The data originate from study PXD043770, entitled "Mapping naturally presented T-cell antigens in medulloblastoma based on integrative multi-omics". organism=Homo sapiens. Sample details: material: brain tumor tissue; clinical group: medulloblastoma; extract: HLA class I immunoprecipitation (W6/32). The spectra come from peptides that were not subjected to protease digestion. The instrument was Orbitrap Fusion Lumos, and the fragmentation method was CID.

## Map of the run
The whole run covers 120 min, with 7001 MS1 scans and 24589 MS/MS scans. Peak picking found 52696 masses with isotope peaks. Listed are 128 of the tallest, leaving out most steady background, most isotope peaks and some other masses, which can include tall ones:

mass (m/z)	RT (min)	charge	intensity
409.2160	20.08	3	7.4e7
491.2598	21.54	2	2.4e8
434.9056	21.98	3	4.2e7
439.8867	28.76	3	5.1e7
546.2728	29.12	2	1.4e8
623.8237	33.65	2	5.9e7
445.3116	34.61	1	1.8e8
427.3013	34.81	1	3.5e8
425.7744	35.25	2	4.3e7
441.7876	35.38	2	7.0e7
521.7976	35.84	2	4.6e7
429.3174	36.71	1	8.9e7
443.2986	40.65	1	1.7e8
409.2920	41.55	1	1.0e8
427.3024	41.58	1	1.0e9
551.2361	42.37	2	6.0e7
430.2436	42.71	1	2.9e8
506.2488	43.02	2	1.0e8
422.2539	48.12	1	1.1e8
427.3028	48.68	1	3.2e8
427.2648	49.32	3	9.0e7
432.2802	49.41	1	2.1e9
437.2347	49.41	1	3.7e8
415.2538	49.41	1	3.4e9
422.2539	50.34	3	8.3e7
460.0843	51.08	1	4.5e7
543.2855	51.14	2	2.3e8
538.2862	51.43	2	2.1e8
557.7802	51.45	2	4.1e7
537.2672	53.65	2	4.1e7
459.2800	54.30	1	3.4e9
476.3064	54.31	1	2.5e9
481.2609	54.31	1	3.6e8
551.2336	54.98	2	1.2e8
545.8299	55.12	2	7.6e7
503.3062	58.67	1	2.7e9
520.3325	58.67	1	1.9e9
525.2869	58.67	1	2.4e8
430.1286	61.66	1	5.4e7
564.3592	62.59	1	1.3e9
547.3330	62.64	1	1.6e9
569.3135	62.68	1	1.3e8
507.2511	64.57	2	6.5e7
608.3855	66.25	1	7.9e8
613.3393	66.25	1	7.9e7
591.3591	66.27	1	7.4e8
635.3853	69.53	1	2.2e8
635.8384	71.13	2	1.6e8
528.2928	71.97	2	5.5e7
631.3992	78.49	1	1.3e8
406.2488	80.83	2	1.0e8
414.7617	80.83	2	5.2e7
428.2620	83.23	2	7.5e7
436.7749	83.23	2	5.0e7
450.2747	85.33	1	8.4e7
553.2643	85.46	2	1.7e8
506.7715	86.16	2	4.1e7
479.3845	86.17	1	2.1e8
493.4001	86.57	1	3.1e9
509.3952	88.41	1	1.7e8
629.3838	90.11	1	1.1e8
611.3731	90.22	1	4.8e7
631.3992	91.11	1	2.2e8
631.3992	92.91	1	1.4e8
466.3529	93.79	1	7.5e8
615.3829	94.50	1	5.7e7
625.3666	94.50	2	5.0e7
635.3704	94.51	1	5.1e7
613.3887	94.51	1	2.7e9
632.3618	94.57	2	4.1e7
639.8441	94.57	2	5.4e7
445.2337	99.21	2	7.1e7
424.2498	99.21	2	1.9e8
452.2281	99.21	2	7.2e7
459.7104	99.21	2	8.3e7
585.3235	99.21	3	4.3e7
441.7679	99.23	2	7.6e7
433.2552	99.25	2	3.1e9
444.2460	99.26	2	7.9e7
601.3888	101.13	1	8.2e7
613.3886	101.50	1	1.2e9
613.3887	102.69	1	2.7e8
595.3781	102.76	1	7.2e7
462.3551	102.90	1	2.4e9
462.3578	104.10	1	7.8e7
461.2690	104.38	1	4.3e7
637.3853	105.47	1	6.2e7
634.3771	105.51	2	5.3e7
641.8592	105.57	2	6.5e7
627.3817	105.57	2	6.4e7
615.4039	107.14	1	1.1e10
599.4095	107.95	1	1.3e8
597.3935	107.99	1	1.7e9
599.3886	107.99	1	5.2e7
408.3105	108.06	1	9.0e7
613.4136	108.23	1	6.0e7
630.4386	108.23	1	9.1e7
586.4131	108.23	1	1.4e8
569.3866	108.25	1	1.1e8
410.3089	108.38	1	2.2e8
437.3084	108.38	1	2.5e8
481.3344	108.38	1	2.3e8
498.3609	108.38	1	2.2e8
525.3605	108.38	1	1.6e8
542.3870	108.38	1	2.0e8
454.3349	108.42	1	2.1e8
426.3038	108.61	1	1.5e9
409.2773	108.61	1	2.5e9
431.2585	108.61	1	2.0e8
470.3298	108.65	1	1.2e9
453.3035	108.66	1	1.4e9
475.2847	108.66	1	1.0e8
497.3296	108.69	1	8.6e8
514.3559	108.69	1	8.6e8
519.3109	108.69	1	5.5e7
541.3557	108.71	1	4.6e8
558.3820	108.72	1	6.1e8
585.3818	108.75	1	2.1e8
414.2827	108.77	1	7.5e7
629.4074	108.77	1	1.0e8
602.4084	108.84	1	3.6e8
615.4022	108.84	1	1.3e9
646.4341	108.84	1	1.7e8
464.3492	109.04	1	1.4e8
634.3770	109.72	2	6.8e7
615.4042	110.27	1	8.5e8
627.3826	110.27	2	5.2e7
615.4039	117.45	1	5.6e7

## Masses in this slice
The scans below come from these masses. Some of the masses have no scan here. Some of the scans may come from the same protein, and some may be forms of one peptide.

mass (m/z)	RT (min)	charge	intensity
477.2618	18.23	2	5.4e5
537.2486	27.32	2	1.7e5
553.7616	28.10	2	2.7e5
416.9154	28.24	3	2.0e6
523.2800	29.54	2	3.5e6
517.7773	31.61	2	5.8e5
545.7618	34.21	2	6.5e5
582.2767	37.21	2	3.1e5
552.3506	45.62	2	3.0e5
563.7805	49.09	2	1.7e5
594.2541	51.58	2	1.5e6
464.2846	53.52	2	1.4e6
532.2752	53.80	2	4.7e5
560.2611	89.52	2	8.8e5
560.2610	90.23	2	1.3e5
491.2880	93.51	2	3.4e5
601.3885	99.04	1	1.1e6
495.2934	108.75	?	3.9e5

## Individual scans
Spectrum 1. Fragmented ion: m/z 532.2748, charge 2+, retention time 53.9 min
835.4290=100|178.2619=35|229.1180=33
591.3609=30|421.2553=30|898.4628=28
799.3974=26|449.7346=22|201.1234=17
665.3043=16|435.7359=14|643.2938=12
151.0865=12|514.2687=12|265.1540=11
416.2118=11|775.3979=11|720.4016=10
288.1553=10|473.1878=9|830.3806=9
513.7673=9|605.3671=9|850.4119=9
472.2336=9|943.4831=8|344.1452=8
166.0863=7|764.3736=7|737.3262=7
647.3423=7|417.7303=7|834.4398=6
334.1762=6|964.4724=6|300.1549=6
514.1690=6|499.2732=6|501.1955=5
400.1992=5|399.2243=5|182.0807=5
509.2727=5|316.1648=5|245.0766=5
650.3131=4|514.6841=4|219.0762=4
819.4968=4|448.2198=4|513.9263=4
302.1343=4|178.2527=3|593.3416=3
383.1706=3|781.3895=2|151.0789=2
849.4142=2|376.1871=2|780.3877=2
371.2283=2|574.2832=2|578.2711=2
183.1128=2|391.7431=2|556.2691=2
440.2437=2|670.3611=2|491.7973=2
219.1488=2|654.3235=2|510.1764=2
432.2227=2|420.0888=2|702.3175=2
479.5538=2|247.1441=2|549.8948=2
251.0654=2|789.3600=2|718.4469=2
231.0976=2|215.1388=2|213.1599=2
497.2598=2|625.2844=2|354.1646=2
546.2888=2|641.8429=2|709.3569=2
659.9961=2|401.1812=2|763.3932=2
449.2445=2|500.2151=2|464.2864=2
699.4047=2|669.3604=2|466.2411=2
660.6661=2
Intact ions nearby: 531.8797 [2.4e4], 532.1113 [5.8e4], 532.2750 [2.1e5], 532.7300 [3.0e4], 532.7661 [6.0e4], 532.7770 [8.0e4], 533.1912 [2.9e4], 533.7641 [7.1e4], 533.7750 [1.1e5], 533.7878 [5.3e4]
Shortlist:
1) VEDEGLRVF, probability 99%
Protein: Ras GTPase-activating protein 3 (RASA3, Q14644)
Assignments: 166.0863 (y1); 201.1234 (a2); 229.1180 (b2); 245.0766 (internal ED); 247.1441 (y2-H2O); 265.1540 (y2); 344.1452 (b3); 400.1992 (b7 2+); 421.2553 (y3); 449.7346 (b8 2+); 473.1878 (b4); 591.3609 (y5); 625.2844 (b6-H2O); 643.2938 (b6); 720.4016 (y6); 781.3895 (b7-H2O); 799.3974 (b7); 835.4290 (y7); 898.4628 (b8); 964.4724 (y8)
Likely interfering peptide: VEAVSFQHF (2+), giving 300.1549 (b3); 399.2243 (b4); 578.2711 (y4); 665.3043 (y5); 764.3736 (y6)

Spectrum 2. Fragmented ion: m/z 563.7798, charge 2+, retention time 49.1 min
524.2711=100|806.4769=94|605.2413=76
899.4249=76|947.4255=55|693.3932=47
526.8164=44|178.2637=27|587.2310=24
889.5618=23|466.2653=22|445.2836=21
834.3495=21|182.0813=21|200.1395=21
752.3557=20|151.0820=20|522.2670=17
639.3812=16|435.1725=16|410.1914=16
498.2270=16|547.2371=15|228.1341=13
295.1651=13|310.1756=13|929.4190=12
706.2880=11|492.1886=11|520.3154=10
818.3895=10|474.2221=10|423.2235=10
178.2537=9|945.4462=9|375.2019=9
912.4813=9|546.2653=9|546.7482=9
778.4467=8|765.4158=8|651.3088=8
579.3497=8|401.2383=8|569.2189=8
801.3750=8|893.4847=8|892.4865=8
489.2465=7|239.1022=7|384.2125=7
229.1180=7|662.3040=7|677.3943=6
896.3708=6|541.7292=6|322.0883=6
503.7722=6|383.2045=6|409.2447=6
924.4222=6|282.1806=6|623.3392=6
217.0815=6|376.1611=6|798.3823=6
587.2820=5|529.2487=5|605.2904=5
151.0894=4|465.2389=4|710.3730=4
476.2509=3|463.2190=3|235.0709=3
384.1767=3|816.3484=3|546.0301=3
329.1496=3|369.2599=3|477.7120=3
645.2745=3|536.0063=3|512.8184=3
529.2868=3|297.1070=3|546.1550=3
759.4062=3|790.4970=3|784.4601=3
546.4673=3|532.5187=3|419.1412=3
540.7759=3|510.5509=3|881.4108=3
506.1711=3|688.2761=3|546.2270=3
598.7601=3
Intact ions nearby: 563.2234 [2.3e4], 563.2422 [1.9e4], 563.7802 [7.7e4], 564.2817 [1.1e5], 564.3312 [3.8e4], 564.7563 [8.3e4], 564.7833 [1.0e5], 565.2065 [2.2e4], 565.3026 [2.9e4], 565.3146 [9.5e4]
Shortlist:
1) NIFTEPYSR, probability 75%
Protein: Zinc finger MYM-type protein 4 (ZMYM4, Q5VZL5), if the peptide is right
Assignments: 200.1395 (a2); 228.1341 (b2); 375.2019 (b3); 476.2509 (b4); 522.2670 (y4); 587.2820 (b5-H2O); 605.2904 (b5); 651.3088 (y5); 752.3557 (y6); 881.4108 (y7-H2O); 899.4249 (y7)

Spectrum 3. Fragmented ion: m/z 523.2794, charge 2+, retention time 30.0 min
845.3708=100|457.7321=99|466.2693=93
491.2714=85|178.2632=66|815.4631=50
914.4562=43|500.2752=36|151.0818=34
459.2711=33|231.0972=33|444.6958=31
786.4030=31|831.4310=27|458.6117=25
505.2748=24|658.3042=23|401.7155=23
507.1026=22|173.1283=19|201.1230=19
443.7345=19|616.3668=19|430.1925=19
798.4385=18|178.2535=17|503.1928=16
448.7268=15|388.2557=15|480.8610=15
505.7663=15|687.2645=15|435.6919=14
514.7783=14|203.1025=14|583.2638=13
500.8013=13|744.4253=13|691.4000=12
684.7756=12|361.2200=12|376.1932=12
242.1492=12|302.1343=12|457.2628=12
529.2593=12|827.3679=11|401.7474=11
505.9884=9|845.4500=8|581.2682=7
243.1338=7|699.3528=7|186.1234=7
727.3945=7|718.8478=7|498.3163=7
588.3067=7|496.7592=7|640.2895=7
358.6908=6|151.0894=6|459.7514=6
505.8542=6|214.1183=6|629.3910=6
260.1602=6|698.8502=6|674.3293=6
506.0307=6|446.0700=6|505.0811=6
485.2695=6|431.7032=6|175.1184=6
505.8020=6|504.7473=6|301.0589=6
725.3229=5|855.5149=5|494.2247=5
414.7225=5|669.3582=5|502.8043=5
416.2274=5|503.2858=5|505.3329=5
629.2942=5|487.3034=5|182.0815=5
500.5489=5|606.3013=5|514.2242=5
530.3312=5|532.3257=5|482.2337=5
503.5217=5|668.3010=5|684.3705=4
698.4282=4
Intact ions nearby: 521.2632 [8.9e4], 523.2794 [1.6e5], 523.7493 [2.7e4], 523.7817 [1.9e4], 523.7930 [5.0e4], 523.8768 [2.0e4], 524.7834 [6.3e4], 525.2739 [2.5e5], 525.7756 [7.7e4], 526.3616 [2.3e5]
Shortlist:
1) TEAQVEKQL, probability 98%
Protein: CTTNBP2 N-terminal-like protein (CTTNBP2NL, Q9P2B4)
Assignments: 203.1025 (a2); 231.0972 (b2); 242.1492 (y2-H2O); 243.1338 (y2-NH3); 260.1602 (y2); 302.1343 (b3); 388.2557 (y3); 430.1925 (b4); 448.7268 (b8-H2O 2+); 457.7321 (b8 2+); 485.2695 (internal QVEK); 500.2752 (y4-NH3); 529.2593 (b5); 616.3668 (y5); 640.2895 (b6-H2O); 658.3042 (b6); 727.3945 (y6-NH3); 744.4253 (y6); 786.4030 (b7); 798.4385 (y7-NH3); 815.4631 (y7); 914.4562 (b8)

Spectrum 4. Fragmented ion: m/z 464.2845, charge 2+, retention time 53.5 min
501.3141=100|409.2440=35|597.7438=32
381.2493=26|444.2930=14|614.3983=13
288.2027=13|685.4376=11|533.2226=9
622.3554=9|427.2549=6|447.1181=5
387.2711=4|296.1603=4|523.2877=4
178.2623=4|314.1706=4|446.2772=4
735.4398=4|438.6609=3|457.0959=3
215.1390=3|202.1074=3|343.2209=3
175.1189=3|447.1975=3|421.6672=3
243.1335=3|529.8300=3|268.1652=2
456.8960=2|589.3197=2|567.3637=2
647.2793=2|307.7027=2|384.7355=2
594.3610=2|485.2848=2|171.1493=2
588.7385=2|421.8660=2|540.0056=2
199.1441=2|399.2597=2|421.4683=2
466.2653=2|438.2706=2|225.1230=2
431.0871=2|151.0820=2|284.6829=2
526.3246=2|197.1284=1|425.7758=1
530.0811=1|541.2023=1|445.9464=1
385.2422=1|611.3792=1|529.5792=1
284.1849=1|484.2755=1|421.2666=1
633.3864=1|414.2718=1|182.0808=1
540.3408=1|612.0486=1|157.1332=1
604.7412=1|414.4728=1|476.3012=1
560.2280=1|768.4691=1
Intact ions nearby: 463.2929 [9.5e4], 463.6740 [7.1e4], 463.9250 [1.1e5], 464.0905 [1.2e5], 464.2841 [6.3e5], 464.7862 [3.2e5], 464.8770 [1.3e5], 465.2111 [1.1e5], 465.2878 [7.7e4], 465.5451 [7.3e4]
Shortlist:
1) ELAIGGVLR, probability 99%
Protein: Nuclear receptor coactivator 4 (NCOA4, Q13772)
Assignments: 175.1189 (y1); 215.1390 (a2); 225.1230 (b2-H2O); 243.1335 (b2); 288.2027 (y2); 296.1603 (b3-H2O); 307.7027 (y6 2+); 314.1706 (b3); 343.2209 (y7 2+); 387.2711 (y3); 399.2597 (a4); 409.2440 (b4-H2O); 427.2549 (b4); 444.2930 (y4); 466.2653 (b5-H2O); 484.2755 (b5); 501.3141 (y5); 523.2877 (b6-H2O); 614.3983 (y6); 622.3554 (b7-H2O); 685.4376 (y7); 735.4398 (b8-H2O)

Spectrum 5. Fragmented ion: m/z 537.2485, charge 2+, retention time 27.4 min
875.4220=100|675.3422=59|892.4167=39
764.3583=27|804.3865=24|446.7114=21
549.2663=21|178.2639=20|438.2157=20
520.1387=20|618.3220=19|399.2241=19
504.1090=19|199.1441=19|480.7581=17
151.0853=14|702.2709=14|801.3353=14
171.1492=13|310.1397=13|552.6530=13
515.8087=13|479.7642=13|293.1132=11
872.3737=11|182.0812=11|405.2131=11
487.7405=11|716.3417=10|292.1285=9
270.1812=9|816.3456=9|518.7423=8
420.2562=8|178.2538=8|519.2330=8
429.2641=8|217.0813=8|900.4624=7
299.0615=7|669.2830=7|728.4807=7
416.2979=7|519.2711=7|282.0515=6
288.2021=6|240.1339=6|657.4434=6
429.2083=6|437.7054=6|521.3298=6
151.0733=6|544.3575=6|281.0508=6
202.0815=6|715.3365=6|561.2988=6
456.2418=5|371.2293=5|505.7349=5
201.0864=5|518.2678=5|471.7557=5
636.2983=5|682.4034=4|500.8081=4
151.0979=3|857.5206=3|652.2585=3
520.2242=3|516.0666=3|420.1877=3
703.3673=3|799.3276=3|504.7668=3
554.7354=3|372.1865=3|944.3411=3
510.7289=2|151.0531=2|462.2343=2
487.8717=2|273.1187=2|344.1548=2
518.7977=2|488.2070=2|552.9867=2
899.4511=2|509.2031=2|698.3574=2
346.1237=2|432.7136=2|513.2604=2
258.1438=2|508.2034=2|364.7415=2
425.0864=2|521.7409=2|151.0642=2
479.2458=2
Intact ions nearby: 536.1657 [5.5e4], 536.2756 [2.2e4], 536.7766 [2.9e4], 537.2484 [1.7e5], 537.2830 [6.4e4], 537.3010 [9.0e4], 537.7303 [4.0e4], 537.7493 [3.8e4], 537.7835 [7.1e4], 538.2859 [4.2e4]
Shortlist:
1) KEFGSSQQY, probability 99%
Protein: Protein phosphatase Slingshot homolog 2 (SSH2, Q76I76)
Assignments: 182.0812 (y1); 240.1339 (b2-H2O); 258.1438 (b2); 292.1285 (y2-H2O); 293.1132 (y2-NH3); 310.1397 (y2); 344.1548 (internal SQQ); 405.2131 (b3); 420.1877 (y3-H2O); 437.7054 (b8-H2O 2+); 446.7114 (b8 2+); 462.2343 (b4); 508.2034 (y4-NH3); 549.2663 (b5); 636.2983 (b6); 652.2585 (y6-NH3); 669.2830 (y6); 764.3583 (b7); 799.3276 (y7-NH3); 816.3456 (y7); 892.4167 (b8)

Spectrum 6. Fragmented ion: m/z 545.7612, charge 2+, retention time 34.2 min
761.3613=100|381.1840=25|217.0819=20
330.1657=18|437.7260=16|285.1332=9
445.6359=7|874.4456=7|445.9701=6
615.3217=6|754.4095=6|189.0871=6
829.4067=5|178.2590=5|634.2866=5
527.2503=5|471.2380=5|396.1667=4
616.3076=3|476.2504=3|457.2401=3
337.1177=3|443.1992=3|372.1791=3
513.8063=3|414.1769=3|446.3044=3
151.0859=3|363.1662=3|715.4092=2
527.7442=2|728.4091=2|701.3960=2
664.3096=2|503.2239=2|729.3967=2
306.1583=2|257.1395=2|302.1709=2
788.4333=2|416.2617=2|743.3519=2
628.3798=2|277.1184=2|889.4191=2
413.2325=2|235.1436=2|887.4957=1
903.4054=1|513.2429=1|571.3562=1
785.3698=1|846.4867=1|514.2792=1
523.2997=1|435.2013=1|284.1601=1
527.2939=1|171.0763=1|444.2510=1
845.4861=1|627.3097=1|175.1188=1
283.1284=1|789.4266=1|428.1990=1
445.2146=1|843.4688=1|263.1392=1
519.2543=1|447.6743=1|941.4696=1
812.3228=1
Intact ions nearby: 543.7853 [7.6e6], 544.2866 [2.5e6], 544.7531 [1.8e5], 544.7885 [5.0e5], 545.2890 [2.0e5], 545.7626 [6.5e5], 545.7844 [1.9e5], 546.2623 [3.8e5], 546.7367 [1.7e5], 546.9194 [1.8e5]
Shortlist:
1) SEIPQTERM, probability 99%
Protein: SAP domain-containing ribonucleoprotein (SARNP, P82979)
Assignments: 189.0871 (a2); 217.0819 (b2); 302.1709 (a3); 306.1583 (y2); 330.1657 (b3); 372.1791 (y6-H2O 2+); 381.1840 (y6 2+); 435.2013 (y3); 437.7260 (y7 2+); 471.2380 (b8 2+); 664.3096 (y5); 743.3519 (y6-H2O); 761.3613 (y6); 785.3698 (b7); 874.4456 (y7); 941.4696 (b8)
Likely interfering peptide: FTQSGPIVSR (2+), giving 175.1188 (y1); 571.3562 (y5); 628.3798 (y6); 715.4092 (y7); 843.4688 (y8)

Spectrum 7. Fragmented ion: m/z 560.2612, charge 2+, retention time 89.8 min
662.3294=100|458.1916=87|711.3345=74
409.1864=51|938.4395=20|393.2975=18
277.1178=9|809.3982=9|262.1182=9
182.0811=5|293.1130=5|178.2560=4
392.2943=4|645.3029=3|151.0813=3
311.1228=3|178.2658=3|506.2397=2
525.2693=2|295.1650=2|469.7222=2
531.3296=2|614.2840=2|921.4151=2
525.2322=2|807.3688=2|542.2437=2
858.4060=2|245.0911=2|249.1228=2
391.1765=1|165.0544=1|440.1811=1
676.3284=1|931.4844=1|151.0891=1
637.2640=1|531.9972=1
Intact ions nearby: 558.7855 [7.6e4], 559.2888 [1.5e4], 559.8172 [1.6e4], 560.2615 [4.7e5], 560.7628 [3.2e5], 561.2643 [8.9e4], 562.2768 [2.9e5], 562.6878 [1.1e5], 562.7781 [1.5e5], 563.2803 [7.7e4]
Shortlist:
1) NFFPGVFEY, probability 99%
Protein: Protein phosphatase Slingshot homolog 2 (SSH2, Q76I76)
Assignments: 182.0811 (y1); 245.0911 (b2-NH3); 249.1228 (internal FE-CO); 262.1182 (b2); 277.1178 (internal FE); 293.1130 (y2-H2O); 311.1228 (y2); 391.1765 (b3-H2O); 409.1864 (b3); 440.1811 (y3-H2O); 458.1916 (y3); 506.2397 (b4); 614.2840 (y5); 645.3029 (b6-NH3); 662.3294 (b6); 711.3345 (y6); 809.3982 (b7); 858.4060 (y7); 921.4151 (b8-NH3); 938.4395 (b8)

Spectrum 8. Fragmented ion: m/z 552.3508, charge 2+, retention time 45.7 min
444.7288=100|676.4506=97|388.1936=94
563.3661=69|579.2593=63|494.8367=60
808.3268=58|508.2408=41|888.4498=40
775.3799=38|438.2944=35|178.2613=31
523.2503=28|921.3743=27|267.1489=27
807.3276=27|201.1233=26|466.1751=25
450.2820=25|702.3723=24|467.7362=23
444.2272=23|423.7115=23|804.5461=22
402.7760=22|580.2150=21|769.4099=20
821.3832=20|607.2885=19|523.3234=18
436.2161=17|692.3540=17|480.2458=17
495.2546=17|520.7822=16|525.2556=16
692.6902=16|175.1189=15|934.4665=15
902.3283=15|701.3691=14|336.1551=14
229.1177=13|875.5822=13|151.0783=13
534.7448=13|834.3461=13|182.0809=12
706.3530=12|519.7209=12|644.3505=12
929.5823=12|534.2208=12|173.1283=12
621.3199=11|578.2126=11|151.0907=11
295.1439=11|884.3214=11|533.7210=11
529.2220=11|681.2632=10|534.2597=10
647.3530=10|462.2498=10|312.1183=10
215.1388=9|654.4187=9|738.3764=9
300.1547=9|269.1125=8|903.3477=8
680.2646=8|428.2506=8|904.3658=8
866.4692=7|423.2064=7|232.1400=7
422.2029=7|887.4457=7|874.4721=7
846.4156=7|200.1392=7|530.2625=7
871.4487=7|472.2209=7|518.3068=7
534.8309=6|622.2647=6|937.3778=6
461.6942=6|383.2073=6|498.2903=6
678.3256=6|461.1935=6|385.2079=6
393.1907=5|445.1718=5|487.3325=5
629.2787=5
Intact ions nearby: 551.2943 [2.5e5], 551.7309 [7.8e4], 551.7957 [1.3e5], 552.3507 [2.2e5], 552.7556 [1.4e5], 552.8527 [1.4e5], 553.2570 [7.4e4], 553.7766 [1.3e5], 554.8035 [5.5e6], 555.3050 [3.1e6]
Shortlist:
1) DLAKIIFKR, probability 99%
Protein: Nuclear autoantigenic sperm protein (NASP, P49321)
Assignments: 175.1189 (y1); 201.1233 (a2); 229.1177 (b2); 300.1547 (b3); 402.7760 (y6 2+); 428.2506 (b4); 438.2944 (y7 2+); 450.2820 (y3); 494.8367 (y8 2+); 523.3234 (b5-H2O); 563.3661 (y4); 654.4187 (b6); 676.4506 (y5); 804.5461 (y6); 875.5822 (y7); 929.5823 (b8)
Likely interfering peptide: EEAPVLM[Oxidation]HY (2+), giving 182.0809 (y1); 466.1751 (y3); 579.2593 (y4); 678.3256 (y5); 775.3799 (y6); 846.4156 (y7)

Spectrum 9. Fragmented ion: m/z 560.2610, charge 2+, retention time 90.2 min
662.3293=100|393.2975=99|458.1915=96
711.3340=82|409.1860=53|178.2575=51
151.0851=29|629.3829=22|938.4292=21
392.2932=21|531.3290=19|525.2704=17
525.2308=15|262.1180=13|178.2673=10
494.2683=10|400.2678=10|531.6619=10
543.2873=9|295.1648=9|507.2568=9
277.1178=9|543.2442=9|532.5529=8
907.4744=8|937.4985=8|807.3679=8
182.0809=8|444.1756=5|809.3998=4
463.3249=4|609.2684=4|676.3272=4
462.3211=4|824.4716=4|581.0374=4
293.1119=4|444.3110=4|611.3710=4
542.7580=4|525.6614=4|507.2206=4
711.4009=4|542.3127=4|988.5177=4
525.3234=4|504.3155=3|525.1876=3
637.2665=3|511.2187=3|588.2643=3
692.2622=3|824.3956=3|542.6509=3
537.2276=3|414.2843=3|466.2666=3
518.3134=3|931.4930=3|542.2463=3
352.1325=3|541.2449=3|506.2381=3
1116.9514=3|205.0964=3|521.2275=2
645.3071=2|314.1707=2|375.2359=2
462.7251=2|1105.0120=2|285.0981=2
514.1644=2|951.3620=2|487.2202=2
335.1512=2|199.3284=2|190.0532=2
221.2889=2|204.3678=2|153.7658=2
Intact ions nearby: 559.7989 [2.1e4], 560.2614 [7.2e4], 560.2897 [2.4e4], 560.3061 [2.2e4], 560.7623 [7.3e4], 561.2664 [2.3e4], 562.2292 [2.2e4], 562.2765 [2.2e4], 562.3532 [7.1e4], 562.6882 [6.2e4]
The same precursor as scan 7 and at about the same time. The peaks in common include scan 7's b2, b3, b4, b6, b7, y1, y3 and y6.
Shortlist:
1) NFFPGVFEY, probability 99%
Protein: Protein phosphatase Slingshot homolog 2 (SSH2, Q76I76)
Assignments: 182.0809 (y1); 262.1180 (b2); 277.1178 (internal FE); 293.1119 (y2-H2O); 409.1860 (b3); 458.1915 (y3); 506.2381 (b4); 645.3071 (b6-NH3); 662.3293 (b6); 711.3340 (y6); 809.3998 (b7)

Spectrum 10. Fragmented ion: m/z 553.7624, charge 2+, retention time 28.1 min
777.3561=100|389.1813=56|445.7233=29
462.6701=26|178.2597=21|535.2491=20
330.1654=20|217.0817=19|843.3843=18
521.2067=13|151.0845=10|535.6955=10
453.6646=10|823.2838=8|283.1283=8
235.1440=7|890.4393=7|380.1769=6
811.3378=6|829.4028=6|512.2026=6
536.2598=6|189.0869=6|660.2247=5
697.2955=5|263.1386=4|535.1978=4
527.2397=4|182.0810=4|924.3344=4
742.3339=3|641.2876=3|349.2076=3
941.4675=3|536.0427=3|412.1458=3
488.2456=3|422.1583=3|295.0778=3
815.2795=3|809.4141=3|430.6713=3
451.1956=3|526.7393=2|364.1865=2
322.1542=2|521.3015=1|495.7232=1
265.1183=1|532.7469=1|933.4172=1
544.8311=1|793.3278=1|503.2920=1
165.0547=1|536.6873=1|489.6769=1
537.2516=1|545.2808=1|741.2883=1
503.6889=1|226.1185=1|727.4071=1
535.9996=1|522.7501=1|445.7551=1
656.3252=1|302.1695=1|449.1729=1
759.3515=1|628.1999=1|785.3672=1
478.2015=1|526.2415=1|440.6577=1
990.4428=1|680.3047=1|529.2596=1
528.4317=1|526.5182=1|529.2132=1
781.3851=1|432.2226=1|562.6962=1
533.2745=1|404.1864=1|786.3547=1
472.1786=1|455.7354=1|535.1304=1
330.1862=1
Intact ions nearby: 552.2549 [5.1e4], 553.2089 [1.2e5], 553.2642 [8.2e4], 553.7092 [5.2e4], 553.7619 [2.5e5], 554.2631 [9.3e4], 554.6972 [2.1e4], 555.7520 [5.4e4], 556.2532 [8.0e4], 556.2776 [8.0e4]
Compared with scan 6, this peptide measures about 16.00 Da heavier. Shared peaks include that scan's b2, b3, b7 and b8. Shifted by that mass, divided by the ion's charge: scan 6's y2 to 322.1542, y3 to 451.1956, y5 to 680.3047, y6 to 777.3561, y6 2+ to 389.1813.
Shortlist:
1) SEIPQTERM[Oxidation], probability 99%
Protein: SAP domain-containing ribonucleoprotein (SARNP, P82979)
Assignments: 189.0869 (a2); 217.0817 (b2); 226.1185 (internal PQ); 302.1695 (a3); 322.1542 (y2); 330.1654 (b3); 380.1769 (y6-H2O 2+); 389.1813 (y6 2+); 445.7233 (y7 2+); 451.1956 (y3); 488.2456 (y4-CH4SO); 656.3252 (b6); 680.3047 (y5); 759.3515 (y6-H2O); 777.3561 (y6); 785.3672 (b7); 890.4393 (y7); 941.4675 (b8)

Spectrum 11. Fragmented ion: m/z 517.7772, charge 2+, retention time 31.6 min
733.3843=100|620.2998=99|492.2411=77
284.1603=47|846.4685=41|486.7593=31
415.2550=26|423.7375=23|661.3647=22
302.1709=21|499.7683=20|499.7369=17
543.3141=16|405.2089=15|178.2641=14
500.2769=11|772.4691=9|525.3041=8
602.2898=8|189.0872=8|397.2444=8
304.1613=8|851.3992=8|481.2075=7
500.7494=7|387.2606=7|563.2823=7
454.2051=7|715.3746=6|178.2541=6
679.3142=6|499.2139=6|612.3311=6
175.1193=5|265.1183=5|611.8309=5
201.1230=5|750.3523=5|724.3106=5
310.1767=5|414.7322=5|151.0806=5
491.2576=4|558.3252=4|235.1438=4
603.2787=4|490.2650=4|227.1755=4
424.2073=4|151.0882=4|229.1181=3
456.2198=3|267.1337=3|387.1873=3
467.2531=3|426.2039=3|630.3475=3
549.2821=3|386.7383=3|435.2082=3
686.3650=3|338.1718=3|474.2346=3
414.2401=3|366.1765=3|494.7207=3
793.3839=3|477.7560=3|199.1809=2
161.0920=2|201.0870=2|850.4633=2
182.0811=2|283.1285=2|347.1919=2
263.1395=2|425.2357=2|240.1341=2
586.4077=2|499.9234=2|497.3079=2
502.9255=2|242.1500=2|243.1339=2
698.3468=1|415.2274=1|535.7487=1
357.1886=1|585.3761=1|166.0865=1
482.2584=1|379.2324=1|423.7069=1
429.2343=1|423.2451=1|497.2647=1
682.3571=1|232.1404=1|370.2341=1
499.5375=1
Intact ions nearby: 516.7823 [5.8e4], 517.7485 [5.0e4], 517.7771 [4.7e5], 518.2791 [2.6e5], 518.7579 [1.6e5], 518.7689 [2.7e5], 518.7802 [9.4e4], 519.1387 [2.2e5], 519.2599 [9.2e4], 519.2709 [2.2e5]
Shortlist:
1) TSILQSTER, probability 99%
Protein: Sodium-dependent lysophosphatidylcholine symporter 1 (MFSD2A, Q8NA29)
Assignments: 161.0920 (a2); 175.1193 (y1); 189.0872 (b2); 199.1809 (internal IL-CO); 201.1230 (internal SI); 227.1755 (internal IL); 242.1500 (internal LQ); 284.1603 (b3-H2O); 302.1709 (b3); 304.1613 (y2); 387.2606 (a4); 397.2444 (b4-H2O); 405.2089 (y3); 414.7322 (y7-H2O 2+); 415.2274 (y7-NH3 2+); 415.2550 (b4); 423.7375 (y7 2+); 467.2531 (y8 2+); 474.2346 (y4-H2O); 492.2411 (y4); 525.3041 (b5-H2O); 543.3141 (b5); 602.2898 (y5-H2O); 603.2787 (y5-NH3); 612.3311 (b6-H2O); 620.2998 (y5); 630.3475 (b6); 715.3746 (y6-H2O); 733.3843 (y6); 846.4685 (y7)

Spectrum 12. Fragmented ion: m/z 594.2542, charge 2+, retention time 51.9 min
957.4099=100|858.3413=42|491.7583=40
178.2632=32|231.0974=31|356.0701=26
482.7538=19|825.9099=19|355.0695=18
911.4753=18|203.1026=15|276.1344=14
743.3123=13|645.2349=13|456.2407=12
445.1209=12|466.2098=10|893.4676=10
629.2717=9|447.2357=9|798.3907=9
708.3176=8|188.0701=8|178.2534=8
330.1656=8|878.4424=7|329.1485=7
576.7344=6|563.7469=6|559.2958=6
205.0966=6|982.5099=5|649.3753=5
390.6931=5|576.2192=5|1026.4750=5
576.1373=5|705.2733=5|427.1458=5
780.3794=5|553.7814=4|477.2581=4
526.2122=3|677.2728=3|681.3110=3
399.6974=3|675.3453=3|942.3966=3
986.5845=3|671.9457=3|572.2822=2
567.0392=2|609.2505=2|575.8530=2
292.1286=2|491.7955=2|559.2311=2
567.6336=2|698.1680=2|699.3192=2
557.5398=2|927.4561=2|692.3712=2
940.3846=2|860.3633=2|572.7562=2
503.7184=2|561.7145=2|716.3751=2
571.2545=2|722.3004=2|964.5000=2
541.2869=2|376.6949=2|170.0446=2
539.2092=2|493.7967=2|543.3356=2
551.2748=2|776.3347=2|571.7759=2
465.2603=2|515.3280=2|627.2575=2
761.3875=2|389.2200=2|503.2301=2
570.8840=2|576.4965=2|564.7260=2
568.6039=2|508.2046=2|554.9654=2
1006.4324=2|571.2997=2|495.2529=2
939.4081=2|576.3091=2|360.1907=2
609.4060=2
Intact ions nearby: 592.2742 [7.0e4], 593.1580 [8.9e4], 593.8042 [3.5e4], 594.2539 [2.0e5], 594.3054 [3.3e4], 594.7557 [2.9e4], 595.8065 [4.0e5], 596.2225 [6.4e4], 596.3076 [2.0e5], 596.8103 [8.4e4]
Shortlist:
1) TEVDNYHFY, probability 99%
Protein: Nuclear factor erythroid 2-related factor 2 (NFE2L2, Q16236)
Assignments: 203.1026 (a2); 231.0974 (b2); 329.1485 (y2); 330.1656 (b3); 466.2098 (y3); 503.7184 (b8 2+); 559.2311 (b5); 629.2717 (y4); 705.2733 (b6-NH3); 722.3004 (b6); 743.3123 (y5); 858.3413 (y6); 939.4081 (y7-H2O); 940.3846 (y7-NH3); 957.4099 (y7); 1006.4324 (b8)

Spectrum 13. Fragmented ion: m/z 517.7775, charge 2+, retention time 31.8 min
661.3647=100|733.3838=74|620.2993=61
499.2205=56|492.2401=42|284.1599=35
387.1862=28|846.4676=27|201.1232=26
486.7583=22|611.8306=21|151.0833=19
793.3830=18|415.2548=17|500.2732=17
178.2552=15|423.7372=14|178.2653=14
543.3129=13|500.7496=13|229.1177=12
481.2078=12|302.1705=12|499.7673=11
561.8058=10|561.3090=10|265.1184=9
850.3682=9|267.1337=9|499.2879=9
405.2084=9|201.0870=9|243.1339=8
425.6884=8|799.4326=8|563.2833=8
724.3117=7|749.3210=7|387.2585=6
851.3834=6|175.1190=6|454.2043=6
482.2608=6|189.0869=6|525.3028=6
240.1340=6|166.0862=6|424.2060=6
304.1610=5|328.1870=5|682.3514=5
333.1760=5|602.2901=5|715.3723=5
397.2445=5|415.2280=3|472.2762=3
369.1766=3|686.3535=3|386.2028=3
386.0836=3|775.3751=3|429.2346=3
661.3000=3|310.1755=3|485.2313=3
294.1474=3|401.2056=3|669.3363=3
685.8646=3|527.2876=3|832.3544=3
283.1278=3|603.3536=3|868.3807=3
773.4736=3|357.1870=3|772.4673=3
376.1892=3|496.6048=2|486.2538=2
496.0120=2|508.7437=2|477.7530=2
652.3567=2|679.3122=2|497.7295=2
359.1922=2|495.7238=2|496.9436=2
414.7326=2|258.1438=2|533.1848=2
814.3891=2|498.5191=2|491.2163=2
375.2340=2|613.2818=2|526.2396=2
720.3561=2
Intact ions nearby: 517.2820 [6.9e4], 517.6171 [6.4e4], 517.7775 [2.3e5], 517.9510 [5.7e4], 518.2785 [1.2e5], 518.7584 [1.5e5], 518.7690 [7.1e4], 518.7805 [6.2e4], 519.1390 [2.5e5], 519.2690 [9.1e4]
The same precursor as scan 11 and at about the same time. Shared peaks include scan 11's y1, y2, y3, y4, y5, y6, y7 and y7 2+.
Shortlist:
1) TSILQSTER, probability 99%
Protein: Sodium-dependent lysophosphatidylcholine symporter 1 (MFSD2A, Q8NA29)
Assignments: 175.1190 (y1); 189.0869 (b2); 284.1599 (b3-H2O); 302.1705 (b3); 304.1610 (y2); 387.2585 (a4); 397.2445 (b4-H2O); 405.2084 (y3); 414.7326 (y7-H2O 2+); 415.2280 (y7-NH3 2+); 415.2548 (b4); 423.7372 (y7 2+); 492.2401 (y4); 525.3028 (b5-H2O); 543.3129 (b5); 602.2901 (y5-H2O); 620.2993 (y5); 715.3723 (y6-H2O); 733.3838 (y6); 846.4676 (y7)

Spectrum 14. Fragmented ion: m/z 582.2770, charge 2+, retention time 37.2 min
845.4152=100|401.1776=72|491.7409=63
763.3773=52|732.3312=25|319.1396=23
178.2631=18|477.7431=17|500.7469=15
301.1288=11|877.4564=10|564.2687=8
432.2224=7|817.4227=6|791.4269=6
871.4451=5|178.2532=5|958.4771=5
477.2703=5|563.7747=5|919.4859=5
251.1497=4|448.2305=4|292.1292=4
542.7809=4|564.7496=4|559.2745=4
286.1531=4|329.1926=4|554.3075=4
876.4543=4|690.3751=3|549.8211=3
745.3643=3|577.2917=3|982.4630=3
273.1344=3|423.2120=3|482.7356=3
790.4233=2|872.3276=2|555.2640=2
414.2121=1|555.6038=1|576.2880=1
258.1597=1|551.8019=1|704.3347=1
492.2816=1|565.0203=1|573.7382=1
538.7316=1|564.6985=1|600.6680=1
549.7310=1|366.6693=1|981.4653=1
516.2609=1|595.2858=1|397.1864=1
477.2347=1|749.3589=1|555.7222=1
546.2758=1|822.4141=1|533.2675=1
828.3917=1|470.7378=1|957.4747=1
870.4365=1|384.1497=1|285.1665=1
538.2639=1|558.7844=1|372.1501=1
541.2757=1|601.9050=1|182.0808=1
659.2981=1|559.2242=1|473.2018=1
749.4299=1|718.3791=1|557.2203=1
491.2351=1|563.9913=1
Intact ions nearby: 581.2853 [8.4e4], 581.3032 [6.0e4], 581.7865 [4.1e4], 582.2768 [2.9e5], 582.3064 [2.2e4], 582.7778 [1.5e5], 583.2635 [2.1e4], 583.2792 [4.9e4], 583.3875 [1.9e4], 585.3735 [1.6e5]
Shortlist:
1) REDPAYLHY, probability 99%
Protein: Pleckstrin (PLEK, P08567)
Assignments: 182.0808 (y1); 251.1497 (internal LH); 286.1531 (b2); 301.1288 (y2-H2O); 319.1396 (y2); 366.6693 (b6 2+); 384.1497 (b3-NH3); 401.1776 (b3); 414.2121 (y3-H2O); 423.2120 (b7 2+); 432.2224 (y3); 482.7356 (b8-H2O 2+); 491.7409 (b8 2+); 595.2858 (y4); 704.3347 (a6); 732.3312 (b6); 763.3773 (y6); 817.4227 (a7); 828.3917 (b7-NH3); 845.4152 (b7)

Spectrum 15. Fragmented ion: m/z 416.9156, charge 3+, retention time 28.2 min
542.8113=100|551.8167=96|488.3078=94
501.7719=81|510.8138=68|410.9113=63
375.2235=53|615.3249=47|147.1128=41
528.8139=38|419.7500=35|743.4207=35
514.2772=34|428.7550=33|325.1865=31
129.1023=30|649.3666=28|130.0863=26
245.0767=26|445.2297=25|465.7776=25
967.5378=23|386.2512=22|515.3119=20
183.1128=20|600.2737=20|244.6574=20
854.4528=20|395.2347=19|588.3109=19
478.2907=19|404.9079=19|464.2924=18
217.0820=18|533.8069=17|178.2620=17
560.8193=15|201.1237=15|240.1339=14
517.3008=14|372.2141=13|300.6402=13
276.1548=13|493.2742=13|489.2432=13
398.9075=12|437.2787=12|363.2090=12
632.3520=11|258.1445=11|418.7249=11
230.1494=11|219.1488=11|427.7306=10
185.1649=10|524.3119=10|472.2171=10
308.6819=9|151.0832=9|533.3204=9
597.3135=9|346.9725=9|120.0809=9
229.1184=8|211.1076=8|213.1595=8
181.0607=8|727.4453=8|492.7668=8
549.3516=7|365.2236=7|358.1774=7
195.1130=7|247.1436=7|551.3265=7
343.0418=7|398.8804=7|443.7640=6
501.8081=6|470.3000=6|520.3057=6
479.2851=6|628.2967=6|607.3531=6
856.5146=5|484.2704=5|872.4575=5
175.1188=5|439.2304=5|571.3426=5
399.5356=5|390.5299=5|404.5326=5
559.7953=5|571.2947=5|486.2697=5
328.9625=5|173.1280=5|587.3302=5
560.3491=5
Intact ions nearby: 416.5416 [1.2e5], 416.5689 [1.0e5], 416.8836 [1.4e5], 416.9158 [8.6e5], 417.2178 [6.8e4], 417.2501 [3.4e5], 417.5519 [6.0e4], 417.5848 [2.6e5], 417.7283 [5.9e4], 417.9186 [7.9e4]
Shortlist:
1) EVFRTKIVEK, probability 99%
Protein: Ras GTPase-activating protein 3 (RASA3, Q14644)
Assignments: 120.0809 (imm F); 129.1023 (y1-H2O); 130.0863 (y1-NH3); 147.1128 (y1); 185.1649 (internal IV-CO); 201.1237 (a2); 211.1076 (b2-H2O); 213.1595 (internal IV); 219.1488 (internal VF-CO); 229.1184 (b2); 230.1494 (internal TK); 244.6574 (y4 2+); 247.1436 (internal VF); 258.1445 (y2-H2O); 276.1548 (y2); 358.1774 (b3-H2O); 372.2141 (b6-H2O 2+); 375.2235 (y3); 386.2512 (internal RTK); 410.9113 (prec-H2O 3+); 428.7550 (b7-H2O 2+); 437.2787 (y7 2+); 470.3000 (y4-H2O); 478.2907 (b8-H2O 2+); 488.3078 (y4); 501.8081 (y8-H2O 2+); 510.8138 (y8 2+); 514.2772 (b4-H2O); 533.3204 (internal FRTK); 542.8113 (b9-H2O 2+); 551.8167 (b9 2+); 560.3491 (y9 2+); 615.3249 (b5-H2O); 743.4207 (b6-H2O)
Likely interfering peptide: READQPLRTY (3+), giving 439.2304 (y3); 472.2171 (b4); 600.2737 (b5); 649.3666 (y5)

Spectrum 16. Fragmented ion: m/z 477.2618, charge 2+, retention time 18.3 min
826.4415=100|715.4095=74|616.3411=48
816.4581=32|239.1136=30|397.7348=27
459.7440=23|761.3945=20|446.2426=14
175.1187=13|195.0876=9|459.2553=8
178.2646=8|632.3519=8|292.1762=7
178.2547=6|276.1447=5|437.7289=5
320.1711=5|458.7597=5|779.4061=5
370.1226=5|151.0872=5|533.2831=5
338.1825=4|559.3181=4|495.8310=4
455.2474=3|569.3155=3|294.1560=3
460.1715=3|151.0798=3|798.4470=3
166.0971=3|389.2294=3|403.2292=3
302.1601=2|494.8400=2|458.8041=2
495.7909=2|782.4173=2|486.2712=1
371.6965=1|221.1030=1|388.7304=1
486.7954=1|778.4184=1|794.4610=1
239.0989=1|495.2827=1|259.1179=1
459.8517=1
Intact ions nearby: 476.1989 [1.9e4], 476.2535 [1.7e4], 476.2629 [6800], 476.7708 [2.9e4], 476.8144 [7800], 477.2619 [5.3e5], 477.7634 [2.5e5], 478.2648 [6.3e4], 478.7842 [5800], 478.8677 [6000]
Shortlist:
1) HTVGGVVER, probability 99%
Protein: RELT-like protein 1 (RELL1, Q8IUW5)
Assignments: 175.1187 (y1); 221.1030 (b2-H2O); 239.1136 (b2); 320.1711 (b3-H2O); 338.1825 (b3); 403.2292 (y3); 533.2831 (b6-H2O); 559.3181 (y5); 616.3411 (y6); 632.3519 (b7-H2O); 715.4095 (y7); 761.3945 (b8-H2O); 779.4061 (b8); 798.4470 (y8-H2O); 816.4581 (y8)

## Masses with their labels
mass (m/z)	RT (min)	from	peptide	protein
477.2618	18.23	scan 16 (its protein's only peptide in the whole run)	HTVGGVVER	RELL1 (rests on one peptide)
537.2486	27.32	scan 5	KEFGSSQQY	SSH2
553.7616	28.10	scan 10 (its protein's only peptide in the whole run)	SEIPQTERM[Oxidation]	SARNP (rests on one peptide)
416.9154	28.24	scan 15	EVFRTKIVEK	RASA3
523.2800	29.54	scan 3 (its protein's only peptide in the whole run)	TEAQVEKQL	CTTNBP2NL (rests on one peptide)
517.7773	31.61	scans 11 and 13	TSILQSTER	MFSD2A
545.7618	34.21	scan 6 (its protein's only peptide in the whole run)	SEIPQTERM	SARNP (rests on one peptide)
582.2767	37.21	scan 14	REDPAYLHY	PLEK
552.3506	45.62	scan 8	DLAKIIFKR	NASP
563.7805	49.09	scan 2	NIFTEPYSR (uncertain)	ZMYM4, if the peptide is right
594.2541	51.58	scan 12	TEVDNYHFY	NFE2L2
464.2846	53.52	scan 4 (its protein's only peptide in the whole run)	ELAIGGVLR	NCOA4 (rests on one peptide)
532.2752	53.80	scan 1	VEDEGLRVF	RASA3
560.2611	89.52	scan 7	NFFPGVFEY	SSH2
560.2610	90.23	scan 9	NFFPGVFEY	SSH2
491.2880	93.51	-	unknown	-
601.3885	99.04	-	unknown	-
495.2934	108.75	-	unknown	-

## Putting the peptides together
- Scans 1 and 15: 2 peptides of Ras GTPase-activating protein 3 (RASA3, Q14644). These scans cover residues 3-11 and 46-55 of its 834 residues.
- Scans 5, 7 and 9: 2 peptides of Protein phosphatase Slingshot homolog 2 (SSH2, Q76I76). These scans cover residues 346-354 and 1348-1356 of its 1423 residues.